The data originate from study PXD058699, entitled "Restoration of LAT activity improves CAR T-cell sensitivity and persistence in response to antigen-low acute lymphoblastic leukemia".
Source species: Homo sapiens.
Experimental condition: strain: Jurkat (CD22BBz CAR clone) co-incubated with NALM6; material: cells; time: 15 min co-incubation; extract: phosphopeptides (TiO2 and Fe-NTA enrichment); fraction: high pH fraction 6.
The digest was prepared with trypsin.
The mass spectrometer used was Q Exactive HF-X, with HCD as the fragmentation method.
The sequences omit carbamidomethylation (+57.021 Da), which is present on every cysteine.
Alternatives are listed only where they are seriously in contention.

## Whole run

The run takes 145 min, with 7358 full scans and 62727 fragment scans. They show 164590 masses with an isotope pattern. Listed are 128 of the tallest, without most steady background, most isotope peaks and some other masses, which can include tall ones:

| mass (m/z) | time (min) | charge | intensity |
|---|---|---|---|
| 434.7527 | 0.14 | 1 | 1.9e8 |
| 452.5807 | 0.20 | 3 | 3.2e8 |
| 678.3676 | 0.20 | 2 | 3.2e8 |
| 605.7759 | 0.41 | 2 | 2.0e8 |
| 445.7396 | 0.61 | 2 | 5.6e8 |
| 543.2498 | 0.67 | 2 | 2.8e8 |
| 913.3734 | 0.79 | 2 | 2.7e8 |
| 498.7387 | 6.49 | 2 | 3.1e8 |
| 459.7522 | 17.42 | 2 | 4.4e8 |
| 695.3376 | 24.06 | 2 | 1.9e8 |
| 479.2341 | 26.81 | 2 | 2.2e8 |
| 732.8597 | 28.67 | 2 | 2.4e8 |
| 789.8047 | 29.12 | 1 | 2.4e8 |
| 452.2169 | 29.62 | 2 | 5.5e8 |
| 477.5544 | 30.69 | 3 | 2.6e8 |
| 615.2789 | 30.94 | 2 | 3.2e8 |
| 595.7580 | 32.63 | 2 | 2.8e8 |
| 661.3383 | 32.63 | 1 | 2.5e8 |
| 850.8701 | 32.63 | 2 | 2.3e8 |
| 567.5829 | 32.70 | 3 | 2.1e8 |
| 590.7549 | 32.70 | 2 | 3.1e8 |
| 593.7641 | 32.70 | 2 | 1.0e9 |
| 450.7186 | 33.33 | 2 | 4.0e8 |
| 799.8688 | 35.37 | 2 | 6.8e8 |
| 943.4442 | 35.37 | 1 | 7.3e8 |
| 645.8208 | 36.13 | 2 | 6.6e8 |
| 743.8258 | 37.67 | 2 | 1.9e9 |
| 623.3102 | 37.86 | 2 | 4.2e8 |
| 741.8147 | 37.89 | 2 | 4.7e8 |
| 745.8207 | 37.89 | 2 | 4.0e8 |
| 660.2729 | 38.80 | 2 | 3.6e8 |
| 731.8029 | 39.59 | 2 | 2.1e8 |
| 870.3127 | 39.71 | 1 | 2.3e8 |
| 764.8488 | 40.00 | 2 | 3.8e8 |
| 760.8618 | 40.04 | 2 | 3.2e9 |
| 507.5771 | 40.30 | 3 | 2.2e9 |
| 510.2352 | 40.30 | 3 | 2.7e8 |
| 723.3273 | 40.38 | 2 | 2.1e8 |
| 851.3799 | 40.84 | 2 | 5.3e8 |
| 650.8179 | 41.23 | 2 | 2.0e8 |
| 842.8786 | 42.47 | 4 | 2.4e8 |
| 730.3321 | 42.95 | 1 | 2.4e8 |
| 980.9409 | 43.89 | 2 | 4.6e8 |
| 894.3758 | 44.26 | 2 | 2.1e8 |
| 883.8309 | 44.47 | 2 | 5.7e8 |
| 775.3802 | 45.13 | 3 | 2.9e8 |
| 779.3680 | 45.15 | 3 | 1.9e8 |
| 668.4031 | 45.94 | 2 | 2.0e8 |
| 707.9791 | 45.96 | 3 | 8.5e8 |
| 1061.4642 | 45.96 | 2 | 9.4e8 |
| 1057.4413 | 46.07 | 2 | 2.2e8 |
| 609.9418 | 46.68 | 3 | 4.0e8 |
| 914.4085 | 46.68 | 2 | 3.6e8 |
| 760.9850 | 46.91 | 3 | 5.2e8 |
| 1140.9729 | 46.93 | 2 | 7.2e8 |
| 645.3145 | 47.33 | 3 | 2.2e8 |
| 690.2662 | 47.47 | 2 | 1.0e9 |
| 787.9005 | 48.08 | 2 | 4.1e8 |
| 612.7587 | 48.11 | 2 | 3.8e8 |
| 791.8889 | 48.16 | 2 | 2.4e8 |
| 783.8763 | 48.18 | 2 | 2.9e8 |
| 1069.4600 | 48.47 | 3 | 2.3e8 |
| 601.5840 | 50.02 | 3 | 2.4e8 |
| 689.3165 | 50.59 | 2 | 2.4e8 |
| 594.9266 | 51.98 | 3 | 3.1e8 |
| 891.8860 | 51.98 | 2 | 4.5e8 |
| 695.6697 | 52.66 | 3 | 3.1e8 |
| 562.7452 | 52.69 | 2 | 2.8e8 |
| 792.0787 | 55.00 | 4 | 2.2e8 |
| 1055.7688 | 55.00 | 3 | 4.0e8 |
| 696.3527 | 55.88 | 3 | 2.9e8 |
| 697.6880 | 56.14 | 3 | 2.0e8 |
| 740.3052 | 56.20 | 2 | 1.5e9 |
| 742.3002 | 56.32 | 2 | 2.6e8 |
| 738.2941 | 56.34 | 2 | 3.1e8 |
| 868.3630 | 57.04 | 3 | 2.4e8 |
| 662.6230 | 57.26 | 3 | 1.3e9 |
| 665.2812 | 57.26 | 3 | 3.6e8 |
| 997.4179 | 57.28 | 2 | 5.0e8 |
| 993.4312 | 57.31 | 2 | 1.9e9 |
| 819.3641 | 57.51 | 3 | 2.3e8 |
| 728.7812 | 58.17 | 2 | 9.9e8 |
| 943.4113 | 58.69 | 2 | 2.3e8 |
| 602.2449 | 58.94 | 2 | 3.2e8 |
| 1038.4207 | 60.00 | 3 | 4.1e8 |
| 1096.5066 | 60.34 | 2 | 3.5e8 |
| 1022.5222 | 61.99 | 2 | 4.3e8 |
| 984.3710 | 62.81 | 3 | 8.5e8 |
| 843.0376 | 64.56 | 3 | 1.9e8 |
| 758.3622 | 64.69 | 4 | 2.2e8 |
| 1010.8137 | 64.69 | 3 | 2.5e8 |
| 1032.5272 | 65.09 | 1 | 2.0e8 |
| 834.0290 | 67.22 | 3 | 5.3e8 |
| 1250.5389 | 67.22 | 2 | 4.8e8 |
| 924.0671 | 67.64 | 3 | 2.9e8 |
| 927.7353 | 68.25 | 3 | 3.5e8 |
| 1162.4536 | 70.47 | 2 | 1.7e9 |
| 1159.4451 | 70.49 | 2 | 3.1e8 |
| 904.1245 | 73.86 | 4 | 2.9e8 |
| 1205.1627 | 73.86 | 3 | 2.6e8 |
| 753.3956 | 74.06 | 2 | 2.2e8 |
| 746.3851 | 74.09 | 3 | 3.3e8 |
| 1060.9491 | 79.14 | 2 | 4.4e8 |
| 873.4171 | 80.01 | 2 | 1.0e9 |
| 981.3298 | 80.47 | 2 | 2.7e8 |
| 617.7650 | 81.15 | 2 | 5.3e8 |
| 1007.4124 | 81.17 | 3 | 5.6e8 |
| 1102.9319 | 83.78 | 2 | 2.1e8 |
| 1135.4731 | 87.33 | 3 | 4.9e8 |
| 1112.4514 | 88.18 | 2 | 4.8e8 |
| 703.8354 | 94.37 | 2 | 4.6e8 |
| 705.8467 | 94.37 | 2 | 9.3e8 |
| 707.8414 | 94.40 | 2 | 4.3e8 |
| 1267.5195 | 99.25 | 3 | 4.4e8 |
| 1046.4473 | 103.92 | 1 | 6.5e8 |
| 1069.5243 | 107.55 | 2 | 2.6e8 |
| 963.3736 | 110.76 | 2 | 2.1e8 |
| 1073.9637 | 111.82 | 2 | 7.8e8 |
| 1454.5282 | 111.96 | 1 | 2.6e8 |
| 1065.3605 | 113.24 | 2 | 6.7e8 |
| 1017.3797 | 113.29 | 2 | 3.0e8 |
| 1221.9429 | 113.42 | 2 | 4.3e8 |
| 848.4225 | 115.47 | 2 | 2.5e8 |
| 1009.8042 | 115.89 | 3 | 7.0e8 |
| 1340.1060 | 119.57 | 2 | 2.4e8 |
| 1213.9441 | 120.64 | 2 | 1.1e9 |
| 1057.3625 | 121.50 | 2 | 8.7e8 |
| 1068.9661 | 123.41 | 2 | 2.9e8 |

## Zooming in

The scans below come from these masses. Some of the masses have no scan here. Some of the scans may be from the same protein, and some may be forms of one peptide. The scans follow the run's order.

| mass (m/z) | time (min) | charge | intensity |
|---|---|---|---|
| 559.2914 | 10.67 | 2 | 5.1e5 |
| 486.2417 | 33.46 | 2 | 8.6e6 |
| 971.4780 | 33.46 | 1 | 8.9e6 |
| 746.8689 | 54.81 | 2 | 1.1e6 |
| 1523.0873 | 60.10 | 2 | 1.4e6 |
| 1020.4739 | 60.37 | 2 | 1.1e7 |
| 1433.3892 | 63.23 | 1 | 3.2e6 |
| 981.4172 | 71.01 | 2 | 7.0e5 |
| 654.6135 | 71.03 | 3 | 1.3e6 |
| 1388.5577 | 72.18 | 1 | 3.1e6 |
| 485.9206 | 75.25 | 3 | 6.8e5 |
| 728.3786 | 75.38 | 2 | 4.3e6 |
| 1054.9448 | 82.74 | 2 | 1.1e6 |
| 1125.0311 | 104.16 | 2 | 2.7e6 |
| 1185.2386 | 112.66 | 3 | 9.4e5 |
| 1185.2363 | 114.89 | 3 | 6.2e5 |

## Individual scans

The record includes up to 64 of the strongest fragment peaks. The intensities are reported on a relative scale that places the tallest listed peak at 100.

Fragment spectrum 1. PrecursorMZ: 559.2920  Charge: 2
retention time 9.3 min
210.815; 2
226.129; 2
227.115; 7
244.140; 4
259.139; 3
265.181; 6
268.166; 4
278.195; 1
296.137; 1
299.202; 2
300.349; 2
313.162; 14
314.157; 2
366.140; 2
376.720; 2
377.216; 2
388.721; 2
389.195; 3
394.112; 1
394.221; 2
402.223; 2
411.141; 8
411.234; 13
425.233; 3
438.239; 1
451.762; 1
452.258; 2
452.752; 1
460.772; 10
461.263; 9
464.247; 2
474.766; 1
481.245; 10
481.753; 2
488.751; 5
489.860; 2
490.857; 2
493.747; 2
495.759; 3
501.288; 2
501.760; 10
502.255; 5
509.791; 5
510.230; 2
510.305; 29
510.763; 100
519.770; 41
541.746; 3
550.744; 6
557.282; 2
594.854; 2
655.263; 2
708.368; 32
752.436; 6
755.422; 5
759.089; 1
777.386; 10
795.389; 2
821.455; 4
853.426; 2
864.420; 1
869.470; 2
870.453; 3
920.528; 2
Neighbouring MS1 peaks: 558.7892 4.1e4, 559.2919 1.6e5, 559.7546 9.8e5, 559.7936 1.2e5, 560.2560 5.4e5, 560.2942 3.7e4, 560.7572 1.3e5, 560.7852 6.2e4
Call: not identified

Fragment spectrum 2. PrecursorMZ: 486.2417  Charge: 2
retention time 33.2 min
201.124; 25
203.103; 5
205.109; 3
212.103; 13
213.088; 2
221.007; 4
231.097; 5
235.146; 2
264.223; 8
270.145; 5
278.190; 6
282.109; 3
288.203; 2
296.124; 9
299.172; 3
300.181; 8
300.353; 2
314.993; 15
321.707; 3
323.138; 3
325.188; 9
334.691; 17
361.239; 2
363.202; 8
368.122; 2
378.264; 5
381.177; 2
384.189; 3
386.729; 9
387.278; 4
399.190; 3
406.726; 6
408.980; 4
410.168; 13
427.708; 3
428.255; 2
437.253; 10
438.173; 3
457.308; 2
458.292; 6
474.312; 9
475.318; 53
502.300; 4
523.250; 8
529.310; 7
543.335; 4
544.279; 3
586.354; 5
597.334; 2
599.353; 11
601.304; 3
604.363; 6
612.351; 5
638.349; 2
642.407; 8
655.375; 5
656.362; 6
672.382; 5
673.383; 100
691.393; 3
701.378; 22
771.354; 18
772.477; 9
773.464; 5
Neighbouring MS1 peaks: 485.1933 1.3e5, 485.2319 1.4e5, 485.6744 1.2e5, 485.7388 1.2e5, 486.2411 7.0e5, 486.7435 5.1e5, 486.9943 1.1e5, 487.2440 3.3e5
Call: TVS(ph)EPNLK(+4) [99%]
Protein: Histone deacetylase 7 (HDAC7, Q8WUI4)
Fragment assignments:
ion	m/z
b2	201.12
int(PN)	212.10
y2	264.22
b3-H3PO4	270.15
int(PNL)	325.19
y3-NH3	361.24
b3	368.12
y3	378.26
y7-H3PO4^2	386.73
b4-H3PO4	399.19
prec-H3PO4^2	437.25
y4-H2O	457.31
y4-NH3	458.29
y4	475.32
y5-H2O	586.35
y5	604.36
y6-H3PO4	673.38
y6	771.35

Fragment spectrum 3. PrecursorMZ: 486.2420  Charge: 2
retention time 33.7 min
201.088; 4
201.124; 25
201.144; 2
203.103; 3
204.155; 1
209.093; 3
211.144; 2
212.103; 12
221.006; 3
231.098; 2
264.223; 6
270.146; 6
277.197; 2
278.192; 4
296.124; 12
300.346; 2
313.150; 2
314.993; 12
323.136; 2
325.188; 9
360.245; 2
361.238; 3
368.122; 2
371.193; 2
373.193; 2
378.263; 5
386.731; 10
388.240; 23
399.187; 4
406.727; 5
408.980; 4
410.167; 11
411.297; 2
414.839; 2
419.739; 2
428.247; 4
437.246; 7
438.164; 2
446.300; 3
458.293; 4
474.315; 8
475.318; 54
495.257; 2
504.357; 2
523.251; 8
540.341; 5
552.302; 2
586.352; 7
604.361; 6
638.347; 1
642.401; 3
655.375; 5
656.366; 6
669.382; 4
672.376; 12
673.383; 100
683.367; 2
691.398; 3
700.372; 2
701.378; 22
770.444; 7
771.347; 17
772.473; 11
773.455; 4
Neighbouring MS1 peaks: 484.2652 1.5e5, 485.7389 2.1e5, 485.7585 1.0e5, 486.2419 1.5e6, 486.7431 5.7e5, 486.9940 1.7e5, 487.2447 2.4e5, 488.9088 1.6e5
Same precursor as scan 2 and at about the same time. The peaks in common include scan 2's b2, b3, y2, y3, y4 and y5.
Call: TVS(ph)EPNLK(+4) [99%]
Protein: Histone deacetylase 7 (HDAC7, Q8WUI4)
Fragment assignments:
ion	m/z
b2	201.12
int(PN)	212.10
y2	264.22
b3-H3PO4	270.15
int(PNL)	325.19
y3-NH3	361.24
b3	368.12
y3	378.26
y7-H3PO4^2	386.73
b4-H3PO4	399.19
y4-NH3	458.29
y4	475.32
y5-H2O	586.35
y5	604.36
y6-H3PO4	673.38

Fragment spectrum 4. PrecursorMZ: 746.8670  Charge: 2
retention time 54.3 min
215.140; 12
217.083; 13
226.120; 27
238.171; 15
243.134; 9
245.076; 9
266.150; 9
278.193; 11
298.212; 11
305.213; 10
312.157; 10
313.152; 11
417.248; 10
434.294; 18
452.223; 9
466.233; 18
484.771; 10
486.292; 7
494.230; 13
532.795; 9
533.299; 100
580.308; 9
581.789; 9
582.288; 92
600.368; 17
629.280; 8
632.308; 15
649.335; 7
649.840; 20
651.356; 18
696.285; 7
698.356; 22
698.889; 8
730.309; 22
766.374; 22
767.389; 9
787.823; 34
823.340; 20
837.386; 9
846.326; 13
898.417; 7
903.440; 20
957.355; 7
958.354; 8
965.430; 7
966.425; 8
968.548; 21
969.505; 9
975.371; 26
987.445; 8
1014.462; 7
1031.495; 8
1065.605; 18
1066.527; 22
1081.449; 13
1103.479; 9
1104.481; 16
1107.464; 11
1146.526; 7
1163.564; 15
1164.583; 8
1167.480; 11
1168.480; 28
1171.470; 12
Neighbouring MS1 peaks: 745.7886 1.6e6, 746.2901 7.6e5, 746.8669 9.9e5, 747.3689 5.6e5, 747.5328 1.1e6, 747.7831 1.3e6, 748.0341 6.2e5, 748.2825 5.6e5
Call: ESLPPAAEPS(ph)PVSK(+4) [99%]
Protein: p21-activated protein kinase-interacting protein 1 (PAK1IP1, Q9NWT1)
Fragment assignments:
ion	m/z
b2	217.08
y2	238.17
int(PPA)	266.15
b3-H2O	312.16
y4	434.29
int(PPAAE)	466.23
y10-H3PO4^2	484.77
y11-H3PO4^2	533.30
y11^2	582.29
y6-H3PO4	600.37
y8	898.42
y10-H3PO4	968.55
y11-H3PO4	1065.61
y10	1066.53
y11-NH3	1146.53
y11	1163.56

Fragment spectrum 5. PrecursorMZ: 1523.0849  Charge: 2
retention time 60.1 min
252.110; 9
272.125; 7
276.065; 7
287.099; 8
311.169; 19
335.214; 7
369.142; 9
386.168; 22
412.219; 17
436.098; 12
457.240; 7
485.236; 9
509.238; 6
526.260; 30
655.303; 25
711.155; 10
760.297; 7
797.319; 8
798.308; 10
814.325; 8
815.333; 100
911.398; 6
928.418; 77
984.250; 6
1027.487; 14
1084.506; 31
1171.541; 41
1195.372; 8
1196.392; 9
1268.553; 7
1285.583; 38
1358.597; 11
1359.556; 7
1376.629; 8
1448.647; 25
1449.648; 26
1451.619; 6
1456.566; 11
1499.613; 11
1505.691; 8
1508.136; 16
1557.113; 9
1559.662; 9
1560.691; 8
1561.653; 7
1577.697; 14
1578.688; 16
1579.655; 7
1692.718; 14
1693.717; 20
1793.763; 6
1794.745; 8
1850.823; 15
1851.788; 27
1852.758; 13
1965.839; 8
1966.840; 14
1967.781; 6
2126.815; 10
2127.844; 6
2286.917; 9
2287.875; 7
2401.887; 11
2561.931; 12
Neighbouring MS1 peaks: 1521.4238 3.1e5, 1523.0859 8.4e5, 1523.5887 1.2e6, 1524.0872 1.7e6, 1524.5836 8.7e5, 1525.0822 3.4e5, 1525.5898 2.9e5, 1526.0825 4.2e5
Call: VNDGVCDCCDGTDEYNSGVICENTCK(+4) [99%]
Protein: Glucosidase 2 subunit beta (PRKCSH, P14314)
Fragment assignments:
ion	m/z
int(DGV)	272.13
int(CD)	276.07
int(NDG)	287.10
y2	311.17
b4-NH3	369.14
b4	386.17
y3	412.22
int(CDC)	436.10
a5	457.24
b5	485.24
y4-NH3	509.24
y4	526.26
y5	655.30
b7	760.30
y6-H2O	797.32
y6-NH3	798.31
y6	815.33
y7-NH3	911.40
y7	928.42
y8	1027.49
y9	1084.51
y10	1171.54
y11-NH3	1268.55
y11	1285.58
y12	1448.65
y12 iso1	1449.65
y13	1577.70
y13 iso1	1578.69
y14	1692.72
y14 iso1	1693.72
y15	1793.76

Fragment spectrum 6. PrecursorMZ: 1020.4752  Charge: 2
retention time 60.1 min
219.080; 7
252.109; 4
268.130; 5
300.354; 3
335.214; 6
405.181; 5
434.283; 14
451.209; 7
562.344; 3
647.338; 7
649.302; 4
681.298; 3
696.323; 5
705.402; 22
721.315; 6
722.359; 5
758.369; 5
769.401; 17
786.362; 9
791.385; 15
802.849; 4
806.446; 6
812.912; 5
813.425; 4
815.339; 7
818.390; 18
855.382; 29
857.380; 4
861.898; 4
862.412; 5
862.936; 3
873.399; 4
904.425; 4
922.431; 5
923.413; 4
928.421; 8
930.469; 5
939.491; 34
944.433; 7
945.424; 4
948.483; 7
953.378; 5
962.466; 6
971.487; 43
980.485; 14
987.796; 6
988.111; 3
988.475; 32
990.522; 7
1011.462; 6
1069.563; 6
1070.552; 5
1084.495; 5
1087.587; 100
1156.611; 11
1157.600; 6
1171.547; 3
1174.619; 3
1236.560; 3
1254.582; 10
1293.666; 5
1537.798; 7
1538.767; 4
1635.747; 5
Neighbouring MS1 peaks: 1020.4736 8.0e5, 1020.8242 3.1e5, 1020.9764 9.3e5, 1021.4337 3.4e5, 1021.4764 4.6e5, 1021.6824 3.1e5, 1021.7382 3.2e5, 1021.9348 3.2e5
Call: unidentified

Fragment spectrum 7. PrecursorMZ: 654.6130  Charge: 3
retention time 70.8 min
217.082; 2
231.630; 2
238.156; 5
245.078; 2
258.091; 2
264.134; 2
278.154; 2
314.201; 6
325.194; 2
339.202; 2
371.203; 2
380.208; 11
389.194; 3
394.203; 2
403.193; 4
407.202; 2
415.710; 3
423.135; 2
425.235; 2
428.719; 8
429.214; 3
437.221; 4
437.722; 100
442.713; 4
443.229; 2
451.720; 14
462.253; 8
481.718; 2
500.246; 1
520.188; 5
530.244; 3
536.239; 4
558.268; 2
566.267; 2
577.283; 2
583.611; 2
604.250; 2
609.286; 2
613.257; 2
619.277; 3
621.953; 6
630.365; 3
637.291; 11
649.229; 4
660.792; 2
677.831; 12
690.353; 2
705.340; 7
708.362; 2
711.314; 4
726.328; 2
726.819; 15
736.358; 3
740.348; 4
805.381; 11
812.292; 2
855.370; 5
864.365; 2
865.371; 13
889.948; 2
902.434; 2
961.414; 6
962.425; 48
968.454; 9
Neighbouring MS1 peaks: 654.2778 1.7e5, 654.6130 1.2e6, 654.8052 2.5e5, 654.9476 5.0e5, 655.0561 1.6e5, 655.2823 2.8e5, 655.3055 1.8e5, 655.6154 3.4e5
Call: DER(+6)ETVS(ph)PPCFDEYK(+4) [99%]
Protein: PR domain zinc finger protein 2 (PRDM2, Q13029)
Fragment assignments:
ion	m/z
a2	217.08
b2	245.08
y2	314.20
b3-H2O	389.19
b7-H3PO4^2	403.19
b3	407.20
int(CFD)	423.14
y3-H2O	425.24
b8-H3PO4^2	451.72
y7^2	481.72
b9-H3PO4^2	500.25
int(PCFD)	520.19
y8^2	530.24
b4	536.24
y4	558.27
b5-H2O	619.28
prec-H3PO4^3	621.95
b5	637.29
int(PCFDE)	649.23
y5	705.34
a6	708.36
b12-H3PO4^2	711.31
b6	736.36
b7-H3PO4	805.38
int(PCFDEY)	812.29
y6	865.37
b8-H3PO4	902.43
y7	962.43

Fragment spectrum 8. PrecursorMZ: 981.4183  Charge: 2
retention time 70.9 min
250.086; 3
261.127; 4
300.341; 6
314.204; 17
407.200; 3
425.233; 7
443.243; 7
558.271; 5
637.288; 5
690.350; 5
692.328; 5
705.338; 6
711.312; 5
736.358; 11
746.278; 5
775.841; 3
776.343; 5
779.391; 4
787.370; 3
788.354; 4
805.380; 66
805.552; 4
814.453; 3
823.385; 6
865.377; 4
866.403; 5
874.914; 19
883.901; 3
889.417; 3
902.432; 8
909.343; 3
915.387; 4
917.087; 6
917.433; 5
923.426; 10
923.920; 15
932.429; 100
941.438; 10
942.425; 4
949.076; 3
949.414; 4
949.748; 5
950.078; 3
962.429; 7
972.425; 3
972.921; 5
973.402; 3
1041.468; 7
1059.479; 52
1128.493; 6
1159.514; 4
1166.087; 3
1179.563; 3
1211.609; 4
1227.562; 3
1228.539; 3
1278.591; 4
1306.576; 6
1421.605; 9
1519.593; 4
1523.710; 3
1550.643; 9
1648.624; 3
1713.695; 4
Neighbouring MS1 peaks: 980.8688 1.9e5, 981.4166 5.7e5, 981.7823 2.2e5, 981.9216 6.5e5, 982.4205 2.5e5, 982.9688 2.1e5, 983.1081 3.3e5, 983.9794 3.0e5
The same neutral mass as scan 7, at another charge and at about the same time. Recurring here: scan 7's b3, b5, b6, y2, y4, y5, y6 and y7.
Call: DER(+6)ETVS(ph)PPCFDEYK(+4) [99%]
Protein: PR domain zinc finger protein 2 (PRDM2, Q13029)
Fragment assignments:
ion	m/z
y2	314.20
b3	407.20
y3-H2O	425.23
y3	443.24
y4	558.27
b5	637.29
y5	705.34
b12-H3PO4^2	711.31
b6	736.36
b13-H3PO4^2	775.84
b13-H3PO4^2 iso1	776.34
b7-H3PO4	805.38
y6	865.38
y14-H3PO4^2	874.91
b8-H3PO4	902.43
y14-NH3^2	915.39
y14^2	923.92
prec-H3PO4^2	932.43
y7	962.43
prec-H2O^2	972.43
prec-NH3^2	972.92
y8-H2O	1041.47
y8	1059.48
y9-H3PO4	1128.49
b10-H3PO4	1159.51
y10-H3PO4	1227.56
b11-H3PO4	1306.58
b12-H3PO4	1421.61
b12	1519.59
b13-H3PO4	1550.64
b13	1648.62
b14-H3PO4	1713.70

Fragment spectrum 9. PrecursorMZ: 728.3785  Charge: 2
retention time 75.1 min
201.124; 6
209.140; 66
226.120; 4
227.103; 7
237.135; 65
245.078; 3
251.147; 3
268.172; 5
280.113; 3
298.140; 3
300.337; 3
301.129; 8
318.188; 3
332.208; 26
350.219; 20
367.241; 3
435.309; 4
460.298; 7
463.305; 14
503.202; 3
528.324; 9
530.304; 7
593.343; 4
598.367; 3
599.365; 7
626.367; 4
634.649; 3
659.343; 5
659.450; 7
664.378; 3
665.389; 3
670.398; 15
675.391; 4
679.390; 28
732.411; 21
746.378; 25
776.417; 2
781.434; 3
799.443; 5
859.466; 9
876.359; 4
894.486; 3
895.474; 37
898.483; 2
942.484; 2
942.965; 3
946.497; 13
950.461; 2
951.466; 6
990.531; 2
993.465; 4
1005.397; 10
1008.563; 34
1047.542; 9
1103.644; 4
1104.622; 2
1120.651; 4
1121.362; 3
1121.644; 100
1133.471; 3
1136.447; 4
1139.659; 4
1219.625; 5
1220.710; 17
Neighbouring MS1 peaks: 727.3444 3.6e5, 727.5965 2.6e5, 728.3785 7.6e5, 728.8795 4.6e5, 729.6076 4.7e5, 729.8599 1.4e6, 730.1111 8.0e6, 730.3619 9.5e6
Call: HVLLYGTNPLS(ph)R(+6) [60%] / HVLLYGT(ph)NPLSR(+6) [35%]
Protein: Histone deacetylase 7 (HDAC7, Q8WUI4)
Fragment assignments for the first candidate:
ion	m/z
a2	209.14
b2	237.14
b3-H2O	332.21
b3	350.22
a4	435.31
y4-H3PO4	460.30
b4	463.31
b5	626.37
b6-H2O	665.39
y6-H3PO4	675.39
prec-H3PO4^2	679.39
y7-H3PO4	732.41
y8-H3PO4	895.47
b8	898.48
y8	993.47
y9-H3PO4	1008.56
y10-H3PO4	1121.64
y10	1219.63
y11-H3PO4	1220.71

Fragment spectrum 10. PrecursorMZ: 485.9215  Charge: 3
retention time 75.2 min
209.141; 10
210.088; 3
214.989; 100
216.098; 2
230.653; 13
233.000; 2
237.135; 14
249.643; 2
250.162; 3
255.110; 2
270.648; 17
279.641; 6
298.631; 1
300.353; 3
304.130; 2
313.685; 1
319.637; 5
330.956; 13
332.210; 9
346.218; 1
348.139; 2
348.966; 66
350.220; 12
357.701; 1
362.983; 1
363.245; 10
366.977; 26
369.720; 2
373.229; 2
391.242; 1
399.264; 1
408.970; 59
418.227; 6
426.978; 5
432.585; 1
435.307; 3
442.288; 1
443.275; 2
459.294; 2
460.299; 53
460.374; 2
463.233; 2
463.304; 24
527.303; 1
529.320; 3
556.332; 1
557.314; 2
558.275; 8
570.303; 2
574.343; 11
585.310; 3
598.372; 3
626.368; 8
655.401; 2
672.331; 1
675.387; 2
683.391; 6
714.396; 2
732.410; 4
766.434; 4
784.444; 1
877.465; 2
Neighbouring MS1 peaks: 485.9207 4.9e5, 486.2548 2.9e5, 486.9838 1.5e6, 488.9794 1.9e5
Call: HVLLYGTNPLS(ph)R(+6) [99%]
Protein: Histone deacetylase 7 (HDAC7, Q8WUI4)
Fragment assignments:
ion	m/z
a2	209.14
y4-H3PO4^2	230.65
b2	237.14
y2-H3PO4	250.16
y4^2	279.64
b5^2	313.69
b3-H2O	332.21
y2	348.14
b3	350.22
y3-H3PO4	363.25
a4	435.31
y4-H3PO4	460.30
b4	463.30
y4	558.28
y5-H3PO4	574.34
a5	598.37
b5	626.37
y6-H3PO4	675.39
b6	683.39
y7-H3PO4	732.41
b7-H2O	766.43
b7	784.44

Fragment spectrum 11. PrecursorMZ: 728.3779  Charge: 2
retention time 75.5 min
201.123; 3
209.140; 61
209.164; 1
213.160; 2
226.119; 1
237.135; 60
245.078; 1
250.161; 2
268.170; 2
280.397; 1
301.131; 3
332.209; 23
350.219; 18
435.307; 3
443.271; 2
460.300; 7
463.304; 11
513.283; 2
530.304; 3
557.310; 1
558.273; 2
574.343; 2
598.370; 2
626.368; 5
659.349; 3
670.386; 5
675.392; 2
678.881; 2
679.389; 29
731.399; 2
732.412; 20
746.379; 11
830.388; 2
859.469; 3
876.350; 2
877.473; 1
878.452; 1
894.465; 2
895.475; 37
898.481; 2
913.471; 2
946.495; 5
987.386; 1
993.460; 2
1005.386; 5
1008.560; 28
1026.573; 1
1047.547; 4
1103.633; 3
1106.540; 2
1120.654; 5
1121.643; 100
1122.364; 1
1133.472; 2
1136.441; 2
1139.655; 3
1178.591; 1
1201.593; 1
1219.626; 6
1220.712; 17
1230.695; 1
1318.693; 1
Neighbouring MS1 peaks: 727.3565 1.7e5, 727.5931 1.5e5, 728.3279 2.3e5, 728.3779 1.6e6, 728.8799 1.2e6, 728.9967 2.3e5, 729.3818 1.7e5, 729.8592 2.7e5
The same neutral mass as scan 10, at another charge and at about the same time. Recurring here: that scan's b2, b3, b4, b5 and y4.
Call: HVLLYGTNPLS(ph)R(+6) [99%]
Protein: Histone deacetylase 7 (HDAC7, Q8WUI4)
Fragment assignments:
ion	m/z
a2	209.14
int(VL)	213.16
b2	237.14
y2-H3PO4	250.16
b3-H2O	332.21
b3	350.22
a4	435.31
y4-H3PO4	460.30
b4	463.30
y4	558.27
y5-H3PO4	574.34
a5	598.37
b5	626.37
y6-H3PO4	675.39
prec-H3PO4^2	679.39
y7-H3PO4	732.41
y7	830.39
y8-H3PO4	895.48
b8	898.48
y8	993.46
y9-H3PO4	1008.56
y9	1106.54
y10-H3PO4	1121.64
y10	1219.63
y11-H3PO4	1220.71
y11	1318.69

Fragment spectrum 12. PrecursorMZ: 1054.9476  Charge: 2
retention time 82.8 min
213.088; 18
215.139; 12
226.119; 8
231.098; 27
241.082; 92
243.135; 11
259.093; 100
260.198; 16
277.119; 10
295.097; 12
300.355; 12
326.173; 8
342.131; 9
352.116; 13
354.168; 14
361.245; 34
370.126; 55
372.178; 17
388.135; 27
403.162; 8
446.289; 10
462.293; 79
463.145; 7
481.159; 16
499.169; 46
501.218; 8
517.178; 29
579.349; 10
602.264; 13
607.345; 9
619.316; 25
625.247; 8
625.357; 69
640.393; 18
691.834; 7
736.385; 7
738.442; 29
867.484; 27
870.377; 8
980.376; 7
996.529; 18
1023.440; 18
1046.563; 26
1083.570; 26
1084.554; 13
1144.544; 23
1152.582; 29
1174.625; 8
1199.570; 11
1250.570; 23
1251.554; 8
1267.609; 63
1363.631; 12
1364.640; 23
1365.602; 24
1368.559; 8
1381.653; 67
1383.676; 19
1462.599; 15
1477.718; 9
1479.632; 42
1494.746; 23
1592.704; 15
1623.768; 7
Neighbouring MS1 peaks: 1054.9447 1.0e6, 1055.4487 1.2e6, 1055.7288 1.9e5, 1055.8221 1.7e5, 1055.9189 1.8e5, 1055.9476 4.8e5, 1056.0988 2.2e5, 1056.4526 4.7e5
Call: EEEELNDS(ph)SEELYTTIK [90%] / EEEELNDSS(ph)EELYTTIK [5%]
Protein: PR domain zinc finger protein 2 (PRDM2, Q13029)
Fragment assignments for the first candidate:
ion	m/z
int(TI)	215.14
a2	231.10
b2-H2O	241.08
int(EL)	243.14
b2	259.09
y2	260.20
int(EEL-H2O)	354.17
y3	361.25
b3-H2O	370.13
int(EEL)	372.18
b3	388.14
y4	462.29
b4-H2O	499.17
int(EEEL)	501.22
b4	517.18
y5-H2O	607.35
y5	625.36
y6	738.44
y7	867.48
y8	996.53
y9	1083.57
y10-H3PO4	1152.58
y10	1250.57
y11-H3PO4	1267.61
y12-H3PO4	1381.65
y12-NH3	1462.60
y12	1479.63
y13-H3PO4	1494.75
y13	1592.70
y14-H3PO4	1623.77

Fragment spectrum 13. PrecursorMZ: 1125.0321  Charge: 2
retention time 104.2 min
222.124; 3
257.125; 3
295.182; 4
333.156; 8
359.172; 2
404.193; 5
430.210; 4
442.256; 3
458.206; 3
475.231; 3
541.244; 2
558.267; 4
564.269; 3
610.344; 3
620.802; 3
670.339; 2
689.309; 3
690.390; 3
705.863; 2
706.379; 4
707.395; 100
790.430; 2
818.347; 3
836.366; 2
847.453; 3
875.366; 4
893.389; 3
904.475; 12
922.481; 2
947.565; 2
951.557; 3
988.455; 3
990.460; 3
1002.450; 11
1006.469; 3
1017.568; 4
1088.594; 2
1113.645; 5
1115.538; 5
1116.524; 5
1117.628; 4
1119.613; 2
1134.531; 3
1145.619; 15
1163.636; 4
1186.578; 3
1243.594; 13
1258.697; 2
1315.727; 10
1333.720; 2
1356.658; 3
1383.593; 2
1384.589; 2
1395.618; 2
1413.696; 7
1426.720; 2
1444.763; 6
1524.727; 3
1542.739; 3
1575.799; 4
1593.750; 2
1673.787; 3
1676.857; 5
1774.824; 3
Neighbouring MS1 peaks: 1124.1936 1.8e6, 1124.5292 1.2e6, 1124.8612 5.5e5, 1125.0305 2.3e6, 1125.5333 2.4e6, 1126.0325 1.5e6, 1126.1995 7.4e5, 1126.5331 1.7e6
Call: FGQAATMEGIGAIGGT(ph)PPAFNR(+6) [99%]
Protein: Non-POU domain-containing octamer-binding protein (NONO, Q15233)
Fragment assignments:
ion	m/z
int(GQA)	257.13
y2	295.18
b3	333.16
b4	404.19
int(PAFN)	430.21
y3	442.26
b5-NH3	458.21
b5	475.23
b6-H2O	558.27
y5	610.34
y13-NH3^2	670.34
b7-H2O	689.31
y6	707.40
y7-H3PO4	790.43
b8-H2O	818.35
b8	836.37
y8-H3PO4	847.45
b9-H2O	875.37
b9	893.39
y9-H3PO4	904.48
b10-H2O	988.46
y9	1002.45
b10	1006.47
y10-H3PO4	1017.57
y11-H3PO4	1088.59
y10	1115.54
prec-NH3^2	1116.52
b12	1134.53
y12-H3PO4	1145.62
y11	1186.58
y12	1243.59
y13-H3PO4	1258.70
y14-H3PO4	1315.73
y13	1356.66
y14	1413.70
y15-H3PO4	1444.76
y15-H2O	1524.73
y15	1542.74
y16-H3PO4	1575.80
y16	1673.79
y17-H3PO4	1676.86
y17	1774.82

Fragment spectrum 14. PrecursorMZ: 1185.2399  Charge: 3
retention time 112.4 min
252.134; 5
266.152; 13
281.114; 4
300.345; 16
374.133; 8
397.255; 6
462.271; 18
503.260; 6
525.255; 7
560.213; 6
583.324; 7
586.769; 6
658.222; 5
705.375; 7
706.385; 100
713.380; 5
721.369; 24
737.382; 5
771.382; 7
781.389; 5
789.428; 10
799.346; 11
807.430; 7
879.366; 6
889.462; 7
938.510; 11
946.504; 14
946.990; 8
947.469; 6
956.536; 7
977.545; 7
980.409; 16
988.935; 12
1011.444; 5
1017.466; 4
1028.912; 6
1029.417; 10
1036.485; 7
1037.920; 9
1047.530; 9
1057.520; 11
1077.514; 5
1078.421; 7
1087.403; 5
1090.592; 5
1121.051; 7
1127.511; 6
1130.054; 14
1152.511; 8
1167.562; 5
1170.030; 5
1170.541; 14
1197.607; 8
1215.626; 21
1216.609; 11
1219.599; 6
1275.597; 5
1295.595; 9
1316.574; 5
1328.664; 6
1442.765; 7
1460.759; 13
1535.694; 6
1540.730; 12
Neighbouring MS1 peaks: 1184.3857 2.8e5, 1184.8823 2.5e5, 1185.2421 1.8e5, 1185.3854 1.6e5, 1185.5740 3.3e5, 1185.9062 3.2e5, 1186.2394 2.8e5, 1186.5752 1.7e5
Call: GAMPPAPVPAGTPAPPGPATMM(ox)PDGT(ph)LGLTPPTTER(+6) [45%] / GAMPPAPVPAGTPAPPGPATM(ox)MPDGT(ph)LGLTPPTTER(+6) [40%]
Protein: Non-POU domain-containing octamer-binding protein (NONO, Q15233)
Fragment assignments for the first candidate:
ion	m/z
int(PPG)	252.13
int(PPA)	266.15
int(PPAPV)	462.27
b6	525.26
y6	706.39
b8	721.37
y7-H2O	789.43
y7	807.43
b10	889.46
y9	977.55
b12	1047.53
y22-H3PO4^2	1121.05
y22^2	1170.03
y22^2 iso1	1170.54
b14-H2O	1197.61
b14	1215.63
y25-H2O^2	1295.60
y12	1328.66
y14-H3PO4	1442.77
y14	1540.73

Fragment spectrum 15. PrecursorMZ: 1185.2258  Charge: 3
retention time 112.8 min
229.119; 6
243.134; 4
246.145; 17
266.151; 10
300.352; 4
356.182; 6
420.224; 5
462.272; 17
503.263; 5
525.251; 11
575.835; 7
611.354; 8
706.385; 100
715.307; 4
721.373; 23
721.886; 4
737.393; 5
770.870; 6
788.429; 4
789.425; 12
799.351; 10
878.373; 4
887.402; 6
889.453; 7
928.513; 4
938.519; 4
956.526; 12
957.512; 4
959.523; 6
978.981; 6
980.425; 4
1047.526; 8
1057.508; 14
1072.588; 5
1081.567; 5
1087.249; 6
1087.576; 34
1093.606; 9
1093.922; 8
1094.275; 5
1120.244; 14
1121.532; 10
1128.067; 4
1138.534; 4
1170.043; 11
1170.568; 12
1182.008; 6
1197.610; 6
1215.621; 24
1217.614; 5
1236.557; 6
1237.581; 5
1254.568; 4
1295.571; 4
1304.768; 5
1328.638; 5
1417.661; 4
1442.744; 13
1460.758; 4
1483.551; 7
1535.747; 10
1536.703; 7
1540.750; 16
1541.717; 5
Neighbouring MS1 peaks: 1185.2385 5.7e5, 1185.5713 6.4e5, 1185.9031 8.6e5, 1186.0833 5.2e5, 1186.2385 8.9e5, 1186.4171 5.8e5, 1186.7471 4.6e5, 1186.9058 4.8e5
Call: GAMPPAPVPAGTPAPPGPATMM(ox)PDGTLGLT(ph)PPTTER(+6) [55%] / GAMPPAPVPAGTPAPPGPATM(ox)MPDGTLGLT(ph)PPTTER(+6) [35%]
Protein: Non-POU domain-containing octamer-binding protein (NONO, Q15233)
Fragment assignments for the first candidate:
ion	m/z
int(PPA)	266.15
int(PAPPG)	420.22
int(PPAPV)	462.27
b6	525.25
y6	706.39
b8	721.37
y14-H3PO4^2	721.89
y14^2	770.87
y7-H3PO4	789.43
y7	887.40
b10	889.45
y9-H3PO4	959.52
b12	1047.53
y9	1057.51
y21^2	1121.53
y22^2	1170.04
y10	1170.57
b14-H2O	1197.61
b14	1215.62
y12	1328.64
y14-H3PO4	1442.74
y14	1540.75
y31-H2O^2	1541.72

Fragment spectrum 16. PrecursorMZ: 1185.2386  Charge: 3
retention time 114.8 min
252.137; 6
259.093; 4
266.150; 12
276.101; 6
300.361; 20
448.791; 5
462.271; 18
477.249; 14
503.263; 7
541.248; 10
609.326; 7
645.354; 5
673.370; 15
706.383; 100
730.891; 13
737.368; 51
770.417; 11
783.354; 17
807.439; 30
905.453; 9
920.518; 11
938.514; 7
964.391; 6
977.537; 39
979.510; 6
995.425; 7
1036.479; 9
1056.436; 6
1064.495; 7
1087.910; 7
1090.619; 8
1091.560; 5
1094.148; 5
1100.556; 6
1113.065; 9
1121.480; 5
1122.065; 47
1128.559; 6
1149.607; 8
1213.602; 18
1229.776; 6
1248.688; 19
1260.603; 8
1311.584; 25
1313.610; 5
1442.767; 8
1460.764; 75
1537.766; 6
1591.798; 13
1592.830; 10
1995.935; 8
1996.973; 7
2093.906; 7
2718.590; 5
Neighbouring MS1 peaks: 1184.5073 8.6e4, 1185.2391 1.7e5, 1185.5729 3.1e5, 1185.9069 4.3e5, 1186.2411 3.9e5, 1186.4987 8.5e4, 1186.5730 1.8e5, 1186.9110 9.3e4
Call: GAM(ox)PPAPVPAGT(ph)PAPPGPATMMPDGTLGLTPPTTER(+6) [90%]
Protein: Non-POU domain-containing octamer-binding protein (NONO, Q15233)
Fragment assignments:
ion	m/z
int(PPA)	266.15
b3	276.10
int(PPAPV)	462.27
b6-CH4SO	477.25
b6	541.25
y5	609.33
b8-CH4SO	673.37
y6	706.38
y14^2	730.89
b8	737.37
b9-CH4SO	770.42
y7	807.44
b10	905.45
y8	920.52
y9	977.54
y10	1090.62
y22-H2O^2	1113.07
y22^2	1122.07
b14-H3PO4	1213.60
y12	1248.69
b14	1311.58
y14-H2O	1442.77
y14	1460.76
y15	1591.80
b22-H3PO4	1995.94
b22	2093.91

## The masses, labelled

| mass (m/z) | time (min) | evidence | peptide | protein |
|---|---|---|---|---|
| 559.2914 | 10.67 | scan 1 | no label | - |
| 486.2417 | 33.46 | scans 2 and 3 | TVS(ph)EPNLK(+4) | HDAC7 |
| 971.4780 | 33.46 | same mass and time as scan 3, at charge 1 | TVS(ph)EPNLK(+4) | HDAC7 |
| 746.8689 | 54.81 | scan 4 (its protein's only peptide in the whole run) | ESLPPAAEPS(ph)PVSK(+4) | PAK1IP1 (rests on one peptide) |
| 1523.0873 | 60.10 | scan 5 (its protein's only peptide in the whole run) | VNDGVCDCCDGTDEYNSGVICENTCK(+4) | PRKCSH (rests on one peptide) |
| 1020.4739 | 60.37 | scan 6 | no label | - |
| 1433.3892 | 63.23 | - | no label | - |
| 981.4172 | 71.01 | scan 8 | DER(+6)ETVS(ph)PPCFDEYK(+4) | PRDM2 |
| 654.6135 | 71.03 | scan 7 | DER(+6)ETVS(ph)PPCFDEYK(+4) | PRDM2 |
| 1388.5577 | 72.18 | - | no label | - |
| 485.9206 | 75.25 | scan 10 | HVLLYGTNPLS(ph)R(+6) | HDAC7 |
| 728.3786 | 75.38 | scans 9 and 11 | HVLLYGTNPLS(ph)R(+6) | HDAC7 |
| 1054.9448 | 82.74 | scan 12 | EEEELNDS(ph)SEELYTTIK (site uncertain) | PRDM2 |
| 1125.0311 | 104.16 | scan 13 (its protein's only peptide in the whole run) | FGQAATMEGIGAIGGT(ph)PPAFNR(+6) | NONO (rests on one peptide) |
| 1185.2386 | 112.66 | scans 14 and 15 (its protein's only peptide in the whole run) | GAMPPAPVPAGTPAPPGPATMM(ox)PDGTLGLT(ph)PPTTER(+6) (site uncertain) | NONO (rests on one peptide) |
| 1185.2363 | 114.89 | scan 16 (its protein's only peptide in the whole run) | GAM(ox)PPAPVPAGT(ph)PAPPGPATMMPDGTLGLTPPTTER(+6) | NONO (rests on one peptide) |

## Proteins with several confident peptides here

- Scans 2, 3, 9, 10 and 11: 2 peptides of Histone deacetylase 7 (HDAC7, Q8WUI4). These scans cover residues 153-160 and 585-596 of its 952 residues.
- Scans 7, 8 and 12: 2 peptides of PR domain zinc finger protein 2 (PRDM2, Q13029). These scans cover residues 790-804 and 1258-1274 of its 1718 residues.
- Scans 13, 14, 15 and 16: 2 peptides of Non-POU domain-containing octamer-binding protein (NONO, Q15233). These scans cover residues 399-456 of its 471 residues.